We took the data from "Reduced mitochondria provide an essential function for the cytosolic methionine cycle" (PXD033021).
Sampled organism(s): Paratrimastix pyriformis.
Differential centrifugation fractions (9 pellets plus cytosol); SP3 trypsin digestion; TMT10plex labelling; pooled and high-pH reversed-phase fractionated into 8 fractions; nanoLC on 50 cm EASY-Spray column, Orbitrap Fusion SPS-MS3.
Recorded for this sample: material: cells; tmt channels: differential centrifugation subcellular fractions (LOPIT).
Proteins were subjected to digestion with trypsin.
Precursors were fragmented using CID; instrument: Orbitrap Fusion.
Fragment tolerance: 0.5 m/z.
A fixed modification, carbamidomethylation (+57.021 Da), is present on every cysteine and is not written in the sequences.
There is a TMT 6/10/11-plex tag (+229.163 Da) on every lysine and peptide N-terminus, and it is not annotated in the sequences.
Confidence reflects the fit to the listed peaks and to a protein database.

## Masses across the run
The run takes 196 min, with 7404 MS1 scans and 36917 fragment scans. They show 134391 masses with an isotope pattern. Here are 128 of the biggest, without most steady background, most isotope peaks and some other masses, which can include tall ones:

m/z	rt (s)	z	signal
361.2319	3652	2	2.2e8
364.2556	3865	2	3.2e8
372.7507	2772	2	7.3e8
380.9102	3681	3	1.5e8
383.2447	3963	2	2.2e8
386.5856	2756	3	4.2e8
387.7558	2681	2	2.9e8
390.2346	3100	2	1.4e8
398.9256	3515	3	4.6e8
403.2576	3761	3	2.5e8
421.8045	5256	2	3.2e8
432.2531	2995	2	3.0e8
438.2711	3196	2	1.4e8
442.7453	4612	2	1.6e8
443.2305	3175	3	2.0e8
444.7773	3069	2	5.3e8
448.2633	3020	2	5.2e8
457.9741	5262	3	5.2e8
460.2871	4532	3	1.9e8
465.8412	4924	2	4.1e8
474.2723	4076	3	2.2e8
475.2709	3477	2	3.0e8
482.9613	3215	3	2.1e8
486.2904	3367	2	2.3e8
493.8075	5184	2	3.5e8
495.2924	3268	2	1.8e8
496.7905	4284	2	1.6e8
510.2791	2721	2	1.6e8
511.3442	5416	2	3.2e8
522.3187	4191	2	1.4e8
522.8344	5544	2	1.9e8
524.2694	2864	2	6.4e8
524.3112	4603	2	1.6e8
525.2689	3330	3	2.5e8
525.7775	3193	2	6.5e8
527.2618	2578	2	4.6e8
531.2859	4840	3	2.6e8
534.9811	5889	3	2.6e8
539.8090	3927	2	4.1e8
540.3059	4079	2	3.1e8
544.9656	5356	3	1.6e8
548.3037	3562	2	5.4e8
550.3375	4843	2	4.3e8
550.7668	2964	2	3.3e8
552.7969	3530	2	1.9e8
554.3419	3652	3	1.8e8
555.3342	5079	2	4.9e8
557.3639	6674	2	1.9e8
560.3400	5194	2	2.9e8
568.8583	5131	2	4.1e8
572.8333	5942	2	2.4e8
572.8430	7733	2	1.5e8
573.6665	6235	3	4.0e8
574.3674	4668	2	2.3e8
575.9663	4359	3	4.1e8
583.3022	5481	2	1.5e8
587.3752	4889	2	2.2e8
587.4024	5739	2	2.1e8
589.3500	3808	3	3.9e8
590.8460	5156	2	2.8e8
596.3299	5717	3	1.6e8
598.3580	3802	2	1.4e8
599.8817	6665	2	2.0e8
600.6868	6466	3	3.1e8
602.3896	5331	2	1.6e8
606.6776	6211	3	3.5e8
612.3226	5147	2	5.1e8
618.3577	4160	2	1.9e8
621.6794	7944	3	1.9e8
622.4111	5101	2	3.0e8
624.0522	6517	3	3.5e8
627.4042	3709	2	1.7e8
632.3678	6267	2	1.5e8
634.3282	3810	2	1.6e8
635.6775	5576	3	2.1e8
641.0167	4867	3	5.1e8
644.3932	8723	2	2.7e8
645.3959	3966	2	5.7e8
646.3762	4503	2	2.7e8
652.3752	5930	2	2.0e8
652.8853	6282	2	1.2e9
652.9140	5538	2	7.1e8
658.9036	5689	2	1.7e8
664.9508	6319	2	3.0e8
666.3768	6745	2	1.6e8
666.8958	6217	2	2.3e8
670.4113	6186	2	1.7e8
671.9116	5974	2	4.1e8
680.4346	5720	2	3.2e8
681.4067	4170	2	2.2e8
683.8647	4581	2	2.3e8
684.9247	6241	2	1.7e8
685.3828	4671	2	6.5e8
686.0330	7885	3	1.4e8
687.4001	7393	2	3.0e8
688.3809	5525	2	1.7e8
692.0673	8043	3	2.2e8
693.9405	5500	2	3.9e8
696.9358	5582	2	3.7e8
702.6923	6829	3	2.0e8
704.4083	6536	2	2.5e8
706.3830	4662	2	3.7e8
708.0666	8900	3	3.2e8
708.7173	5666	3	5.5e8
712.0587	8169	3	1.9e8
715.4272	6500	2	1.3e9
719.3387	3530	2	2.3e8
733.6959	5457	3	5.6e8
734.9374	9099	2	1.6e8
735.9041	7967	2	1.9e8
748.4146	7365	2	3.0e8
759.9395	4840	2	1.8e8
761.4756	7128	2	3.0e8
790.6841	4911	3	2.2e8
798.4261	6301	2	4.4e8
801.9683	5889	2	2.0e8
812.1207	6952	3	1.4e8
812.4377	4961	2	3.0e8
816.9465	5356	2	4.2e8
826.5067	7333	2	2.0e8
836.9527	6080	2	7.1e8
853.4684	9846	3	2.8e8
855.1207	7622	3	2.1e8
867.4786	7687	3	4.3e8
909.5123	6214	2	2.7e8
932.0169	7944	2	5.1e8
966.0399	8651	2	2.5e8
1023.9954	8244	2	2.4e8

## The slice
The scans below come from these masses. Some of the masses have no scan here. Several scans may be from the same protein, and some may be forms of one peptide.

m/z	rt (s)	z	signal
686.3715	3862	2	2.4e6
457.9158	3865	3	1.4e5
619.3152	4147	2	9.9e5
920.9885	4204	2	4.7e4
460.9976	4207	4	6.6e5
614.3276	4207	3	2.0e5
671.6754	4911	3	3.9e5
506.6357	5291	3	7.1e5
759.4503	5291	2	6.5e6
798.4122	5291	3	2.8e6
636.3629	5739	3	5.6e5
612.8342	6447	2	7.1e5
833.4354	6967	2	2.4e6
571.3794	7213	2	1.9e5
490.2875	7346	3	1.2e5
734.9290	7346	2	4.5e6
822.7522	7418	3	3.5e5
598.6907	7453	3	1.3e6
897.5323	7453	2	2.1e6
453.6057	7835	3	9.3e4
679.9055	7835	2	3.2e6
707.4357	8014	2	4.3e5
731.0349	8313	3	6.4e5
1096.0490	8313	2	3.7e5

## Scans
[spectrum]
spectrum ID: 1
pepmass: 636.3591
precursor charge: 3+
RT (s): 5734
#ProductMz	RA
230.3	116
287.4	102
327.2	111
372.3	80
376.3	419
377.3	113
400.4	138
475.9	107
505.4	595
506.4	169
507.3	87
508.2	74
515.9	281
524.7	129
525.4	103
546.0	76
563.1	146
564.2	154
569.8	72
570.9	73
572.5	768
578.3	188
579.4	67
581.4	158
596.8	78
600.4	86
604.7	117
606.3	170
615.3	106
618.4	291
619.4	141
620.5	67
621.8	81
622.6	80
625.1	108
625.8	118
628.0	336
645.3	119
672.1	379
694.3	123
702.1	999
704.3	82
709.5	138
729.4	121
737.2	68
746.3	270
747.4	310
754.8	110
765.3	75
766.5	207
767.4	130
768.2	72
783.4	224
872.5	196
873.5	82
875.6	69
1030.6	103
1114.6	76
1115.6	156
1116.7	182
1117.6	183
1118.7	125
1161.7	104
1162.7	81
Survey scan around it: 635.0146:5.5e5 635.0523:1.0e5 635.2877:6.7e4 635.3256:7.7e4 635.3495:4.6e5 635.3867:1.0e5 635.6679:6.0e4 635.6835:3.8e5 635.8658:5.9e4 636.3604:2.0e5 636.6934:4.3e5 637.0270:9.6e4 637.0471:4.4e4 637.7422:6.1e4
Candidate: AQFQEQSIQLEK, very likely, 90%
Source protein: Ankyrin 2 (PAPYR_7006, A0ABQ8UE36)
Fragment annotation: 376.3 is y1, 505.4 is y2, 618.4 is y3, 746.3 is y4, 704.3 is b4, 524.7 is b7 2+, 1161.7 is b8, 581.4 is b8 2+, 645.3 is b9 2+, 702.1 is b10 2+, 766.5 is b11 2+, 600.4 is y3-H2O, 729.4 is y4-NH3, 1030.6 is b7-H2O, 515.9 is b7-H2O 2+, 572.5 is b8-H2O 2+, 377.3 is y1 isotope, 506.4 is y2 isotope, 619.4 is y3 isotope, 1162.7 is b8 isotope

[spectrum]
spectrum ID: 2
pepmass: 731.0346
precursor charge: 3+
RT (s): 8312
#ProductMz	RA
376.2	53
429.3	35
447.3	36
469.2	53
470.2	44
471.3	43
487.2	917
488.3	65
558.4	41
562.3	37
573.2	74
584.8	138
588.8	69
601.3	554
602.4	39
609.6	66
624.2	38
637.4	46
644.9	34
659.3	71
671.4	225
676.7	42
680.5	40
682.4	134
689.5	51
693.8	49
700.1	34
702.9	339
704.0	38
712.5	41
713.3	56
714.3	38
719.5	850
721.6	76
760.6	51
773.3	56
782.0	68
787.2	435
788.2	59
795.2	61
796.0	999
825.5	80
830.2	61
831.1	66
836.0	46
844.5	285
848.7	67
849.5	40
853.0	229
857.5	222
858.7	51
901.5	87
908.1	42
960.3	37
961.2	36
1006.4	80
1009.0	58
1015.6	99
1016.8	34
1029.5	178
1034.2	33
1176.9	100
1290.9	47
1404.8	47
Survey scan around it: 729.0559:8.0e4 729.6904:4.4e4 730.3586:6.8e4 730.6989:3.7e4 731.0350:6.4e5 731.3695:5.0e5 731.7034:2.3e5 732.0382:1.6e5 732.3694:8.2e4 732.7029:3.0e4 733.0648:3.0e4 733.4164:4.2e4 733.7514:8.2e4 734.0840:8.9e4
Candidate: QLSLWGDFNNWNPNTR, near certain, 99%
Source protein: 1,4-alpha-glucan branching enzyme (PAPYR_4113, A0ABQ8UQU5)
Fragment annotation: 487.2 is y4, 601.3 is y5, 901.5 is y7, 1015.6 is y8, 558.4 is b3, 671.4 is b4, 857.5 is b5, 1029.5 is b7, 588.8 is b8 2+, 1404.8 is b10, 702.9 is b10 2+, 796.0 is b11 2+, 853.0 is b12 2+, 1009.0 is b15 2+, 469.2 is y4-H2O, 787.2 is b11-H2O 2+, 488.3 is y4 isotope, 602.4 is y5 isotope, 858.7 is b5 isotope, 1016.8 is y8 isotope

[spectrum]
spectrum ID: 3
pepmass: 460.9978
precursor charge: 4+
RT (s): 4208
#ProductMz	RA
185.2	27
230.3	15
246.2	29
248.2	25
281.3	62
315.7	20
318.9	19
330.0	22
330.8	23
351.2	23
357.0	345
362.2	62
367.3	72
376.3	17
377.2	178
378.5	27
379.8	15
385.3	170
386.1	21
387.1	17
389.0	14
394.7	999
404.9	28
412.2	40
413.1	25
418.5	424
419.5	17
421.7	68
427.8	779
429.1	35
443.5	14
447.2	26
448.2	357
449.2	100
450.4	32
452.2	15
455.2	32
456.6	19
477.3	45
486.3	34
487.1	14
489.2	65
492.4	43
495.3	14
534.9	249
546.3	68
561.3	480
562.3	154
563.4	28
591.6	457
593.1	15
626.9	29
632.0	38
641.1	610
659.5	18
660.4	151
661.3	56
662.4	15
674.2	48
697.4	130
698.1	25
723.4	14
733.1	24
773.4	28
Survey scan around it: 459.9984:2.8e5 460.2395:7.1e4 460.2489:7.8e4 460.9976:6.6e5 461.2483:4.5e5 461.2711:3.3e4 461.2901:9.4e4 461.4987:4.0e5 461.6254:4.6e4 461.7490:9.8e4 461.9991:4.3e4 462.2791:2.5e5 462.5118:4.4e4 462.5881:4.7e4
Candidate: HQYGTHDLVLAMAR, near certain, 99%
Source protein: Glycosyl group 1 family protein (PAPYR_8754, A0ABQ8UA14)
Fragment annotation: 246.2 is y2, 377.2 is y3, 448.2 is y4, 561.3 is y5, 660.4 is y6, 773.4 is y7, 367.3 is b1, 534.9 is b7 2+, 357.0 is b7 3+, 591.6 is b8 2+, 394.7 is b8 3+, 641.1 is b9 2+, 427.8 is b9 3+, 733.1 is b11 2+, 697.4 is b10 2+ or b4-H2O, 449.2 is y4 isotope, 562.3 is y5 isotope, 661.3 is y6 isotope

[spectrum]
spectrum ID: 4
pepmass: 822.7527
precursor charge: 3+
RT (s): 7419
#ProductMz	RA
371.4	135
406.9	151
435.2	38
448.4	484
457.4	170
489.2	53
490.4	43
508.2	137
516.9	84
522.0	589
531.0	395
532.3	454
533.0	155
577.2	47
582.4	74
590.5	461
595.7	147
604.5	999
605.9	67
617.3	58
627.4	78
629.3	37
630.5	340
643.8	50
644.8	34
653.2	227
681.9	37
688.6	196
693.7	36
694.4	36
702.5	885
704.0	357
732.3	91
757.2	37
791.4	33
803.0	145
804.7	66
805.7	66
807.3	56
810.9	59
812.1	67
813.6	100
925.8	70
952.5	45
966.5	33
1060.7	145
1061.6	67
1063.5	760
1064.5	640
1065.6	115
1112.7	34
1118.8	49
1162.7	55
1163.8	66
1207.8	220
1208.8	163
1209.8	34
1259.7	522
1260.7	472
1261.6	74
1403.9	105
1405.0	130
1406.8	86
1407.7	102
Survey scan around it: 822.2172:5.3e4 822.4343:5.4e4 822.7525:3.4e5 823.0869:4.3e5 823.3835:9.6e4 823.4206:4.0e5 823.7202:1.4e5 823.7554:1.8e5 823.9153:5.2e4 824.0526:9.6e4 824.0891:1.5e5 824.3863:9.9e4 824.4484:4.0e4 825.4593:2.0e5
Candidate: FLHNATFFPVPYADQGAEGR, near certain, 99%
Source protein: Glycosyl group 1 family protein (PAPYR_8754, A0ABQ8UA14)
Fragment annotation: 489.2 is y5, 617.3 is y6, 732.3 is y7, 966.5 is y9, 1063.5 is y10, 532.3 is y10 2+, 1162.7 is y11, 1259.7 is y12, 630.5 is y12 2+, 1406.8 is y13, 704.0 is y13 2+, 627.4 is b3, 371.4 is b4 2+, 406.9 is b5 2+, 457.4 is b6 2+, 1060.7 is b7, 531.0 is b7 2+, 1207.8 is b8, 604.5 is b8 2+, 653.2 is b9 2+, 1403.9 is b10, 702.5 is b10 2+, 925.8 is b14 2+, 1061.6 is b7 isotope, 1064.5 is y10 isotope, 1208.8 is b8 isotope, 1260.7 is y12 isotope

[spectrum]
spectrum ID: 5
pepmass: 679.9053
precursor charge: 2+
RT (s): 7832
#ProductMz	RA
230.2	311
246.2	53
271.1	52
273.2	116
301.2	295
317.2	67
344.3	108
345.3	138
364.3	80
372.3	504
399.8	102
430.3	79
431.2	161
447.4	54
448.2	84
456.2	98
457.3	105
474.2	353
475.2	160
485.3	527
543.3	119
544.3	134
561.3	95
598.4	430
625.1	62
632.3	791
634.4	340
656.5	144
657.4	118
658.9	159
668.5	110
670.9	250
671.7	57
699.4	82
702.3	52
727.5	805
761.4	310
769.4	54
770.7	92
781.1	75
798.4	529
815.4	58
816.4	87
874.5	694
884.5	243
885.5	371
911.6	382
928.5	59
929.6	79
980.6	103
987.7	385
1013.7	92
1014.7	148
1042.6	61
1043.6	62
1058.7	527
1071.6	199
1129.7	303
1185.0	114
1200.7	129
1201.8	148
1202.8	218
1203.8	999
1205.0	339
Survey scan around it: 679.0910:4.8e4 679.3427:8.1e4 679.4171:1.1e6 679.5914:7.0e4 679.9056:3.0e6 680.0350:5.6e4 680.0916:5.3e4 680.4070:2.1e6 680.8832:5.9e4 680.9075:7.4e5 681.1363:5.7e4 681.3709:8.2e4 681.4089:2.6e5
Candidate: AAILEALCLR, near certain, 99%
Source protein: Glycosyl group 1 family protein (PAPYR_8754, A0ABQ8UA14)
Fragment annotation: 448.2 is y3, 561.3 is y4, 632.3 is y5, 761.4 is y6, 874.5 is y7, 987.7 is y8, 1058.7 is y9, 301.2 is b1, 372.3 is b2, 485.3 is b3, 598.4 is b4, 727.5 is b5, 798.4 is b6, 911.6 is b7, 1071.6 is b8, 271.1 is y2-NH3, 430.3 is y3-H2O, 431.2 is y3-NH3, 543.3 is y4-H2O, 544.3 is y4-NH3, 273.2 is a1, 344.3 is a2, 457.3 is a3, 1043.6 is a8, 670.9 is p-H2O 2+

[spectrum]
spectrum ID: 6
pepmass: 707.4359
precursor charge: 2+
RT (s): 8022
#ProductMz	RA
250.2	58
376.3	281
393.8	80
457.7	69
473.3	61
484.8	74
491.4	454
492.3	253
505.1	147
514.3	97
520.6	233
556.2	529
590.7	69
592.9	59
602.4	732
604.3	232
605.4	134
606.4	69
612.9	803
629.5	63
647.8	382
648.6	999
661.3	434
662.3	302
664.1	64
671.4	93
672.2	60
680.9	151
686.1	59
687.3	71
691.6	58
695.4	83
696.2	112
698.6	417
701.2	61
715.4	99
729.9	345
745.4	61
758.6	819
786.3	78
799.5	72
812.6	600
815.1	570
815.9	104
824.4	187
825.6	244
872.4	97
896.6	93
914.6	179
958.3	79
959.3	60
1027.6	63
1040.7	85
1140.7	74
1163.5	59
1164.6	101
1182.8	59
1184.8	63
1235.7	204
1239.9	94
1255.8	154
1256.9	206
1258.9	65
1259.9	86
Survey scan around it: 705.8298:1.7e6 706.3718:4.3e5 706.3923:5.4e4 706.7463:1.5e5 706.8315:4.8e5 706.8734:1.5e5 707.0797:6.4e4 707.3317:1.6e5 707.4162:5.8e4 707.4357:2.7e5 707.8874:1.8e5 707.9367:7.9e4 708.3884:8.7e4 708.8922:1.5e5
Candidate: GSLDIAQLLVR, near certain, 99%
Source protein: Ankyrin 2 (PAPYR_7006, A0ABQ8UE36)
Fragment annotation: 812.6 is y7, 1040.7 is y9, 602.4 is b4, 715.4 is b5, 786.3 is b6, 914.6 is b7, 1027.6 is b8, 1140.7 is b9, 1239.9 is b10, 896.6 is b7-H2O, 698.6 is p-H2O 2+

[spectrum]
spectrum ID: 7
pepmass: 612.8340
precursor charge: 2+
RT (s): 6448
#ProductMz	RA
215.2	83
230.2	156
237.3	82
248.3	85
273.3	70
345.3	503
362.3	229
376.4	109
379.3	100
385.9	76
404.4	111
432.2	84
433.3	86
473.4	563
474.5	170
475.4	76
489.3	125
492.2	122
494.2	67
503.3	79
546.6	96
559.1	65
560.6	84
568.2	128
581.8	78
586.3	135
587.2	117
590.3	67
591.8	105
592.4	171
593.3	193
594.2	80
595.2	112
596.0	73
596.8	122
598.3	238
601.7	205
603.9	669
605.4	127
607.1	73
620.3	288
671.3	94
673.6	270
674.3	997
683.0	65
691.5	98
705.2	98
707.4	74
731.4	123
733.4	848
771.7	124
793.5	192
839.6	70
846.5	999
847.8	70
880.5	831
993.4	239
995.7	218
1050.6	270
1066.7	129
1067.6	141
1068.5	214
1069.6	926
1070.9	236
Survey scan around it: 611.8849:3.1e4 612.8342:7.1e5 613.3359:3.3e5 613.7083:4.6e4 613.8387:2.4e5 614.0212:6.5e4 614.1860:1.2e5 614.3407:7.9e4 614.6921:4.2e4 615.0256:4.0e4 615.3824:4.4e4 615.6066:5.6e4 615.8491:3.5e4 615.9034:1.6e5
Candidate: DSGMLLFGR, near certain, 99%
Source protein: Glycosyl group 1 family protein (PAPYR_8754, A0ABQ8UA14)
Fragment annotation: 379.3 is y3, 492.2 is y4, 605.4 is y5, 793.5 is y7, 880.5 is y8, 345.3 is b1, 432.2 is b2, 489.3 is b3, 620.3 is b4, 733.4 is b5, 846.5 is b6, 993.4 is b7, 1050.6 is b8, 603.9 is p-H2O 2+

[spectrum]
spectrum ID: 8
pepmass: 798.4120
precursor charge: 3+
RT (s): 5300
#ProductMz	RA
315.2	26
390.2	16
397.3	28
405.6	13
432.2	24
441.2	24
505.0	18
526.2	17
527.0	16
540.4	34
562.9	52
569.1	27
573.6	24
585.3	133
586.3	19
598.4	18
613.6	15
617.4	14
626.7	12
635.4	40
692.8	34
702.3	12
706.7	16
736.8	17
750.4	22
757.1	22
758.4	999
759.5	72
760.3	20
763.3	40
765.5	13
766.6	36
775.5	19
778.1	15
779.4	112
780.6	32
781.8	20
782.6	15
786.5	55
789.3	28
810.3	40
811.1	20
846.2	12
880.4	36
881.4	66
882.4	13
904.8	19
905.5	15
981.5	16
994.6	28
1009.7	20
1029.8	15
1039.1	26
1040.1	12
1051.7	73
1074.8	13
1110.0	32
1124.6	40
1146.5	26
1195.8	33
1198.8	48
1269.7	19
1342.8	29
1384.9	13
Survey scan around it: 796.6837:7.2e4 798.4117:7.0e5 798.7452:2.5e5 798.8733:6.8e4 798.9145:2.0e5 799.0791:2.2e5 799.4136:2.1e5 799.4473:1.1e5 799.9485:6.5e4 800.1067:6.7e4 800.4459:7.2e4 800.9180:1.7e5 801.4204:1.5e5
Candidate: LGANPQAQDAFGNTPLHDAAR, near certain, 99%
Source protein: Ankyrin 2 (PAPYR_7006, A0ABQ8UE36)
Fragment annotation: 432.2 is y4, 569.1 is y5, 779.4 is y7, 880.4 is y8, 994.6 is y9, 1051.7 is y10, 1198.8 is y11, 635.4 is y12 2+, 692.8 is y13 2+, 757.1 is y14 2+, 585.3 is b4, 881.4 is b7, 1009.7 is b8, 1124.6 is b9, 1195.8 is b10, 1342.8 is b11, 1039.1 is b18 2+, 1110.0 is b20 2+, 315.2 is a1, 586.3 is b4 isotope, 882.4 is b7 isotope

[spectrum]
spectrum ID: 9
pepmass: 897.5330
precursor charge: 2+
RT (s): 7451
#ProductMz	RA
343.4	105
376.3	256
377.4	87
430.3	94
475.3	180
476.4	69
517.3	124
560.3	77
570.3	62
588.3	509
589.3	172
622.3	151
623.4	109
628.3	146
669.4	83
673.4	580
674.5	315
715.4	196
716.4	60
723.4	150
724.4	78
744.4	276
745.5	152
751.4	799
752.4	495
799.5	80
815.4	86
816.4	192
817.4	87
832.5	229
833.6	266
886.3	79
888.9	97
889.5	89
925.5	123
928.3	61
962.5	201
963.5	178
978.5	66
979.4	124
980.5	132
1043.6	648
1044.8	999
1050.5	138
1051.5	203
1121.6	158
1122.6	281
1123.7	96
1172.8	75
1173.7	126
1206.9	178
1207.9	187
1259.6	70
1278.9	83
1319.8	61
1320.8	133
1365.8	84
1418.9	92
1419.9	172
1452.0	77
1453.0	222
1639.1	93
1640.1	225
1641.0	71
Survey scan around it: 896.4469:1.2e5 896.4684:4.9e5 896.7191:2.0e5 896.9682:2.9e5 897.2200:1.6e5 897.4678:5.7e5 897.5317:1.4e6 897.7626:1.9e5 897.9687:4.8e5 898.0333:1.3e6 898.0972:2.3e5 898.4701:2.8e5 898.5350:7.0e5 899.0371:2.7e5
Candidate: LSSAYPNPLFVK, near certain, 99%
Source protein: Glycosyl group 1 family protein (PAPYR_8754, A0ABQ8UA14)
Fragment annotation: 376.3 is y1, 475.3 is y2, 622.3 is y3, 832.5 is y5, 1043.6 is y7, 1452.0 is y11, 343.4 is b1, 430.3 is b2, 517.3 is b3, 588.3 is b4, 751.4 is b5, 962.5 is b7, 1172.8 is b9, 1319.8 is b10, 1418.9 is b11, 815.4 is y5-NH3, 570.3 is b4-H2O, 560.3 is a4, 723.4 is a5, 377.4 is y1 isotope, 476.4 is y2 isotope, 589.3 is b4 isotope, 752.4 is b5 isotope

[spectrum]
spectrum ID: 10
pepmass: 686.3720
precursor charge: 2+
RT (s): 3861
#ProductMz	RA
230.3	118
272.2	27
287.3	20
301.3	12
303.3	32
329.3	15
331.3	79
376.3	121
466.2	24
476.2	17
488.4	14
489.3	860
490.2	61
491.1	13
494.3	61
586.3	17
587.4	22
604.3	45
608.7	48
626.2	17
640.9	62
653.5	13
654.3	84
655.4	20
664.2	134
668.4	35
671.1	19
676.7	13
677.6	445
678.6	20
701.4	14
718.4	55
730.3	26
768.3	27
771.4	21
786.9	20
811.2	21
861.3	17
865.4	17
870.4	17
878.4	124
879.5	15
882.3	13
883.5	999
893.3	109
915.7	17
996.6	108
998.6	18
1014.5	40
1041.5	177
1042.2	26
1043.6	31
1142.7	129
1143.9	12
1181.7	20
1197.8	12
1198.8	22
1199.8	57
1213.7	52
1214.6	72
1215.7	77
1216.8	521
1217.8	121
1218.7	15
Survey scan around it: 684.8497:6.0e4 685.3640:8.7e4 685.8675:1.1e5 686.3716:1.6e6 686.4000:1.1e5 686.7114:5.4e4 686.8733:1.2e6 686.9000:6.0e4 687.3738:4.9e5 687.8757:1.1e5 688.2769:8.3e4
Candidate: TYCNDLK, near certain, 99%
Source protein: Glycosyl group 1 family protein (PAPYR_8754, A0ABQ8UA14)
Fragment annotation: 376.3 is y1, 489.3 is y2, 604.3 is y3, 718.4 is y4, 878.4 is y5, 1041.5 is y6, 331.3 is b1, 494.3 is b2, 654.3 is b3, 768.3 is b4, 883.5 is b5, 996.6 is b6, 587.4 is y3-NH3, 303.3 is a1, 466.2 is a2, 677.6 is p-H2O 2+, 490.2 is y2 isotope, 655.4 is b3 isotope, 879.5 is y5 isotope

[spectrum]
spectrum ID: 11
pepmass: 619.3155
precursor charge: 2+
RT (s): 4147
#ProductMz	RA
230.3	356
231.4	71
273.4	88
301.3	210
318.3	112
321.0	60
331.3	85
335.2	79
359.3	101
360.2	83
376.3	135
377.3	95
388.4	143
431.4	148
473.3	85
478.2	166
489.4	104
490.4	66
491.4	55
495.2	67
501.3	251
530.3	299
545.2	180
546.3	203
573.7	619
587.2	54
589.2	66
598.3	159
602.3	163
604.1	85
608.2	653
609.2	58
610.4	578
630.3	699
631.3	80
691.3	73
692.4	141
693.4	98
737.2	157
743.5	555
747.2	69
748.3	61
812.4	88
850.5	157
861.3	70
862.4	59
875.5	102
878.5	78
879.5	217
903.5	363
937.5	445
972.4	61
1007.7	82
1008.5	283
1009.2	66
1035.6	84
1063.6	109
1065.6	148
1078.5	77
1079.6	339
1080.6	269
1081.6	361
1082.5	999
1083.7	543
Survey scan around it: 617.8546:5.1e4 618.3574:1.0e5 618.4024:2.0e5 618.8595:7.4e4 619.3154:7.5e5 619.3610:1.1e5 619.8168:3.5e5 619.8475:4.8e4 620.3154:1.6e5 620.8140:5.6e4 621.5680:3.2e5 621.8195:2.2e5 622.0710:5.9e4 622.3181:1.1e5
Candidate: ASLELCCR, near certain, 99%
Source protein: Glycosyl group 1 family protein (PAPYR_8754, A0ABQ8UA14)
Fragment annotation: 335.2 is y2, 495.2 is y3, 608.2 is y4, 737.2 is y5, 850.5 is y6, 937.5 is y7, 301.3 is b1, 388.4 is b2, 501.3 is b3, 630.3 is b4, 743.5 is b5, 903.5 is b6, 1063.6 is b7, 478.2 is y3-NH3, 273.4 is a1, 473.3 is a3, 875.5 is a6, 610.4 is p-H2O 2+, 609.2 is y4 isotope, 631.3 is b4 isotope

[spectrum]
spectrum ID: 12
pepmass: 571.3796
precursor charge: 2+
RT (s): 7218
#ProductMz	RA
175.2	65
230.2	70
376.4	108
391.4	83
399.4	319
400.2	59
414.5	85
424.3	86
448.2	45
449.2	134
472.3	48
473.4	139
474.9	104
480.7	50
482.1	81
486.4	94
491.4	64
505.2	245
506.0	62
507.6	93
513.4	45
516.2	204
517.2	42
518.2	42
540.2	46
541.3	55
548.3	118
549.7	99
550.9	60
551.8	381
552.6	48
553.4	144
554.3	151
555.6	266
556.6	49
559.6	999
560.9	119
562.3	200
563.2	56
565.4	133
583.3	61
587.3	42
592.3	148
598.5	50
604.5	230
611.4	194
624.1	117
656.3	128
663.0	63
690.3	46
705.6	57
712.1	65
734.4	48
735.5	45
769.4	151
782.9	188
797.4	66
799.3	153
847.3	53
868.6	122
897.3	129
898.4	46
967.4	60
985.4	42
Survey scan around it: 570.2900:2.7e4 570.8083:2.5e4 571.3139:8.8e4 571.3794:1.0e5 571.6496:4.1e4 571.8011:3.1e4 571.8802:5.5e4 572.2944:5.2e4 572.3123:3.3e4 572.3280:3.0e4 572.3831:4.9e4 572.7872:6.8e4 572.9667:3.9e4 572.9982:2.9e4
Candidate: LALELVVR, likely, 70%
Source protein: Tubulin-folding cofactor E (PAPYR_195, A0ABQ8UWW8), if the peptide is right
Fragment annotation: 175.2 is y1, 486.4 is y4, 799.3 is y7, 656.3 is b4, 769.4 is b5, 868.6 is b6, 967.4 is b7, 562.3 is p-H2O 2+

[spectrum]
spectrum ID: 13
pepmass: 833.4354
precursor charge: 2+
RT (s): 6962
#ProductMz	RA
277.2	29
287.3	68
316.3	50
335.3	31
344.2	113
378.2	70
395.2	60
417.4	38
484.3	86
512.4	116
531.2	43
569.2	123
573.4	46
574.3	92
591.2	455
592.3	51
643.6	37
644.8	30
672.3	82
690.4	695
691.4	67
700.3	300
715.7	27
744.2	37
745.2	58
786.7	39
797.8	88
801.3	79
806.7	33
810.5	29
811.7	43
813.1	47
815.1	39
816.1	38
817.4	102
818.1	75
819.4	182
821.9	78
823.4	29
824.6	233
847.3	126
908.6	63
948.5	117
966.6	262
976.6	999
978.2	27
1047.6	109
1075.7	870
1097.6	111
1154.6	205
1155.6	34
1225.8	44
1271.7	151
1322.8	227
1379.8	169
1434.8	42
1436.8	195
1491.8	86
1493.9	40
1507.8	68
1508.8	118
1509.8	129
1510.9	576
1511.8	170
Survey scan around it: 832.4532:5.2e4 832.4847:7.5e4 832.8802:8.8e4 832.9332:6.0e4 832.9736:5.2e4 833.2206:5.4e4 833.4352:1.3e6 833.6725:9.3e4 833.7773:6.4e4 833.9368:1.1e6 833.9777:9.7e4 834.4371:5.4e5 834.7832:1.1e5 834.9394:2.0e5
Candidate: GGPAGMFEVPVYGR, near certain, 99%
Source protein: Glycosyl group 1 family protein (PAPYR_8754, A0ABQ8UA14)
Fragment annotation: 395.2 is y3, 591.2 is y5, 690.4 is y6, 819.4 is y7, 966.6 is y8, 1097.6 is y9, 1154.6 is y10, 1322.8 is y12, 1379.8 is y13, 287.3 is b1, 344.2 is b2, 512.4 is b4, 569.2 is b5, 700.3 is b6, 847.3 is b7, 976.6 is b8, 1075.7 is b9, 1271.7 is b11, 1434.8 is b12, 1491.8 is b13, 378.2 is y3-NH3, 573.4 is y5-H2O, 574.3 is y5-NH3, 801.3 is y7-H2O, 316.3 is a2, 484.3 is a4, 1047.6 is a9, 672.3 is a6 or y6-H2O, 948.5 is y8-H2O or a8, 824.6 is p-H2O 2+, 592.3 is y5 isotope, 691.4 is y6 isotope, 1155.6 is y10 isotope

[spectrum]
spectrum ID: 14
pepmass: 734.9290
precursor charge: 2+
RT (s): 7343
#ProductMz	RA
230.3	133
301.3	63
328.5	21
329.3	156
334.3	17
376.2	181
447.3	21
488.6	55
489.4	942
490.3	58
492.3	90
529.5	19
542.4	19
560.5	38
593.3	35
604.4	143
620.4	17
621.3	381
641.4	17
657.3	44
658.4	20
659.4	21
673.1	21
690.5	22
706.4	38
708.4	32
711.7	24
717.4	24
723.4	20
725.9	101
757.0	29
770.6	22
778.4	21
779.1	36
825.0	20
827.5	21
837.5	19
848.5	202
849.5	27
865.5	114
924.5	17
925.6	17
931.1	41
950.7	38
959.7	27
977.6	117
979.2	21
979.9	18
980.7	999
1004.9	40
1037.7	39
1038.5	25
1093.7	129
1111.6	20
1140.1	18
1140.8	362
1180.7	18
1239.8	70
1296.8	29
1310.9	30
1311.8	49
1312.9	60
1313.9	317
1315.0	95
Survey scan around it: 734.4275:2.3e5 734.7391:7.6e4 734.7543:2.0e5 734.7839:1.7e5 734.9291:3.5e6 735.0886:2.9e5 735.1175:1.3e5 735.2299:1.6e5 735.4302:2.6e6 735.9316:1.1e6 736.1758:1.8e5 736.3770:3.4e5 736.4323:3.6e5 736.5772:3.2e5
Candidate: VYELMDIK, very likely, 90%
Source protein: Glycosyl group 1 family protein (PAPYR_8754, A0ABQ8UA14)
Fragment annotation: 376.2 is y1, 489.4 is y2, 604.4 is y3, 848.5 is y5, 977.6 is y6, 1140.8 is y7, 329.3 is b1, 492.3 is b2, 621.3 is b3, 865.5 is b5, 980.7 is b6, 1093.7 is b7, 959.7 is y6-H2O, 301.3 is a1, 593.3 is a3, 725.9 is p-H2O 2+, 490.3 is y2 isotope, 849.5 is y5 isotope

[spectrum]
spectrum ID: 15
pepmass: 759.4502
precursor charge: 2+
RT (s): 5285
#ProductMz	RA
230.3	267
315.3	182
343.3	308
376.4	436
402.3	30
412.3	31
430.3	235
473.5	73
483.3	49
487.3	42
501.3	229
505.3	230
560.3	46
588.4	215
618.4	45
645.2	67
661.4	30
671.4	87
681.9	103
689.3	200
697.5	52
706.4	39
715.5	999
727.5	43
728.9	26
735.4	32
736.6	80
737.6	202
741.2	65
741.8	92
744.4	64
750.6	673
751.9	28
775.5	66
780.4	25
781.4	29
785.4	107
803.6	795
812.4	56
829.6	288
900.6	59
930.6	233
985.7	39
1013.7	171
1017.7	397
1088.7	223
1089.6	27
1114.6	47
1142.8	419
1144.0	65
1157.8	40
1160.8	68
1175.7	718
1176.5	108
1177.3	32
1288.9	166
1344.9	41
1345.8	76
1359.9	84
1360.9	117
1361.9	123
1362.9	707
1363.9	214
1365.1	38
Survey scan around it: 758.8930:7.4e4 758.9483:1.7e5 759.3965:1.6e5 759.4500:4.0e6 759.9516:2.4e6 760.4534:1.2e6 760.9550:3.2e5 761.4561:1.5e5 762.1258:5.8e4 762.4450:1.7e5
Candidate: ISASTNPLEK, near certain, 99%
Source protein: Glycosyl group 1 family protein (PAPYR_8754, A0ABQ8UA14)
Fragment annotation: 376.4 is y1, 505.3 is y2, 618.4 is y3, 715.5 is y4, 829.6 is y5, 930.6 is y6, 1017.7 is y7, 1088.7 is y8, 1175.7 is y9, 343.3 is b1, 430.3 is b2, 501.3 is b3, 689.3 is b5, 803.6 is b6, 900.6 is b7, 1013.7 is b8, 1142.8 is b9, 487.3 is y2-H2O, 697.5 is y4-H2O, 1157.8 is y9-H2O, 412.3 is b2-H2O, 483.3 is b3-H2O, 671.4 is b5-H2O, 785.4 is b6-H2O, 315.3 is a1, 473.5 is a3, 661.4 is a5, 775.5 is a6, 985.7 is a8, 1114.6 is a9, 588.4 is b4 or y9 2+, 750.6 is p-H2O 2+, 1089.6 is y8 isotope

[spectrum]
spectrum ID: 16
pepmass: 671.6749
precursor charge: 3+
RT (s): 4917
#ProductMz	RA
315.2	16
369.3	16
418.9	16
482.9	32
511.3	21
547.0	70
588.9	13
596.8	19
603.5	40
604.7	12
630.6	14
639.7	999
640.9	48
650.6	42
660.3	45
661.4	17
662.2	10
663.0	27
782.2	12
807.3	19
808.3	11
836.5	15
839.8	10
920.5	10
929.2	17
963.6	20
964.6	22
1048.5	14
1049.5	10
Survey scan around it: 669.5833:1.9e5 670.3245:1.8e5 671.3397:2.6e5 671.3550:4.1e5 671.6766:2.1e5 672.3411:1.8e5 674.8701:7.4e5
Candidate: HPCLVQGAIM(+15.99)PLDCR picked at isotope +1, near certain, 99%
Source protein: Glycosyl group 1 family protein (PAPYR_8754, A0ABQ8UA14)
Fragment annotation: 660.3 is y5, 1048.5 is y9, 964.6 is b6, 482.9 is b6 2+, 511.3 is b7 2+, 547.0 is b8 2+, 603.5 is b9 2+, 661.4 is y5 isotope, 1049.5 is y9 isotope

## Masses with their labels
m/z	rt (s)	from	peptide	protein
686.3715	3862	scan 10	TYCNDLK	Glycosyl group 1 family protein (A0ABQ8UA14)
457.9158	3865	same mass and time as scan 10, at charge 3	TYCNDLK	Glycosyl group 1 family protein (A0ABQ8UA14)
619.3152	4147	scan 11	ASLELCCR	Glycosyl group 1 family protein (A0ABQ8UA14)
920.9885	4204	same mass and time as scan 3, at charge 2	HQYGTHDLVLAMAR	Glycosyl group 1 family protein (A0ABQ8UA14)
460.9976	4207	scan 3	HQYGTHDLVLAMAR	Glycosyl group 1 family protein (A0ABQ8UA14)
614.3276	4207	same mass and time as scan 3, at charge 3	HQYGTHDLVLAMAR	Glycosyl group 1 family protein (A0ABQ8UA14)
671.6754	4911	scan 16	HPCLVQGAIM(+15.99)PLDCR picked at isotope +1	Glycosyl group 1 family protein (A0ABQ8UA14)
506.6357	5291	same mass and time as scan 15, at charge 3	ISASTNPLEK	Glycosyl group 1 family protein (A0ABQ8UA14)
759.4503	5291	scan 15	ISASTNPLEK	Glycosyl group 1 family protein (A0ABQ8UA14)
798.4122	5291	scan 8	LGANPQAQDAFGNTPLHDAAR	Ankyrin 2 (A0ABQ8UE36)
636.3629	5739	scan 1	AQFQEQSIQLEK	Ankyrin 2 (A0ABQ8UE36)
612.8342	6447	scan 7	DSGMLLFGR	Glycosyl group 1 family protein (A0ABQ8UA14)
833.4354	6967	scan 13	GGPAGMFEVPVYGR	Glycosyl group 1 family protein (A0ABQ8UA14)
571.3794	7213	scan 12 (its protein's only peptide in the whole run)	LALELVVR (uncertain)	Tubulin-folding cofactor E (A0ABQ8UWW8), if the peptide is right (rests on one peptide)
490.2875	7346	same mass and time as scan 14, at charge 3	VYELMDIK	Glycosyl group 1 family protein (A0ABQ8UA14)
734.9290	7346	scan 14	VYELMDIK	Glycosyl group 1 family protein (A0ABQ8UA14)
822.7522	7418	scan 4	FLHNATFFPVPYADQGAEGR	Glycosyl group 1 family protein (A0ABQ8UA14)
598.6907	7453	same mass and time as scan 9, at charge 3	LSSAYPNPLFVK	Glycosyl group 1 family protein (A0ABQ8UA14)
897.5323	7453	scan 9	LSSAYPNPLFVK	Glycosyl group 1 family protein (A0ABQ8UA14)
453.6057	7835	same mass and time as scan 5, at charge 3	AAILEALCLR	Glycosyl group 1 family protein (A0ABQ8UA14)
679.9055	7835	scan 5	AAILEALCLR	Glycosyl group 1 family protein (A0ABQ8UA14)
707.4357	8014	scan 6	GSLDIAQLLVR	Ankyrin 2 (A0ABQ8UE36)
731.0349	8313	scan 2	QLSLWGDFNNWNPNTR	1,4-alpha-glucan branching enzyme (A0ABQ8UQU5)
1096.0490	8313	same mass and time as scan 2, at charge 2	QLSLWGDFNNWNPNTR	1,4-alpha-glucan branching enzyme (A0ABQ8UQU5)

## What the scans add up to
- Scans 1, 6 and 8: 3 peptides of Ankyrin 2 (PAPYR_7006, A0ABQ8UE36). These scans cover residues 129-139, 228-248 and 657-668 of its 1496 residues.
- Scans 3, 4, 5, 7, 9, 10, 11, 13, 14, 15 and 16: 11 peptides of Glycosyl group 1 family protein (PAPYR_8754, A0ABQ8UA14). These scans cover residues 727-735, 1139-1150, 1196-1205, 1509-1537, 1552-1565, 1690-1697, 1860-1869, 2185-2204, 2214-2221 and 2320-2326 of its 2661 residues.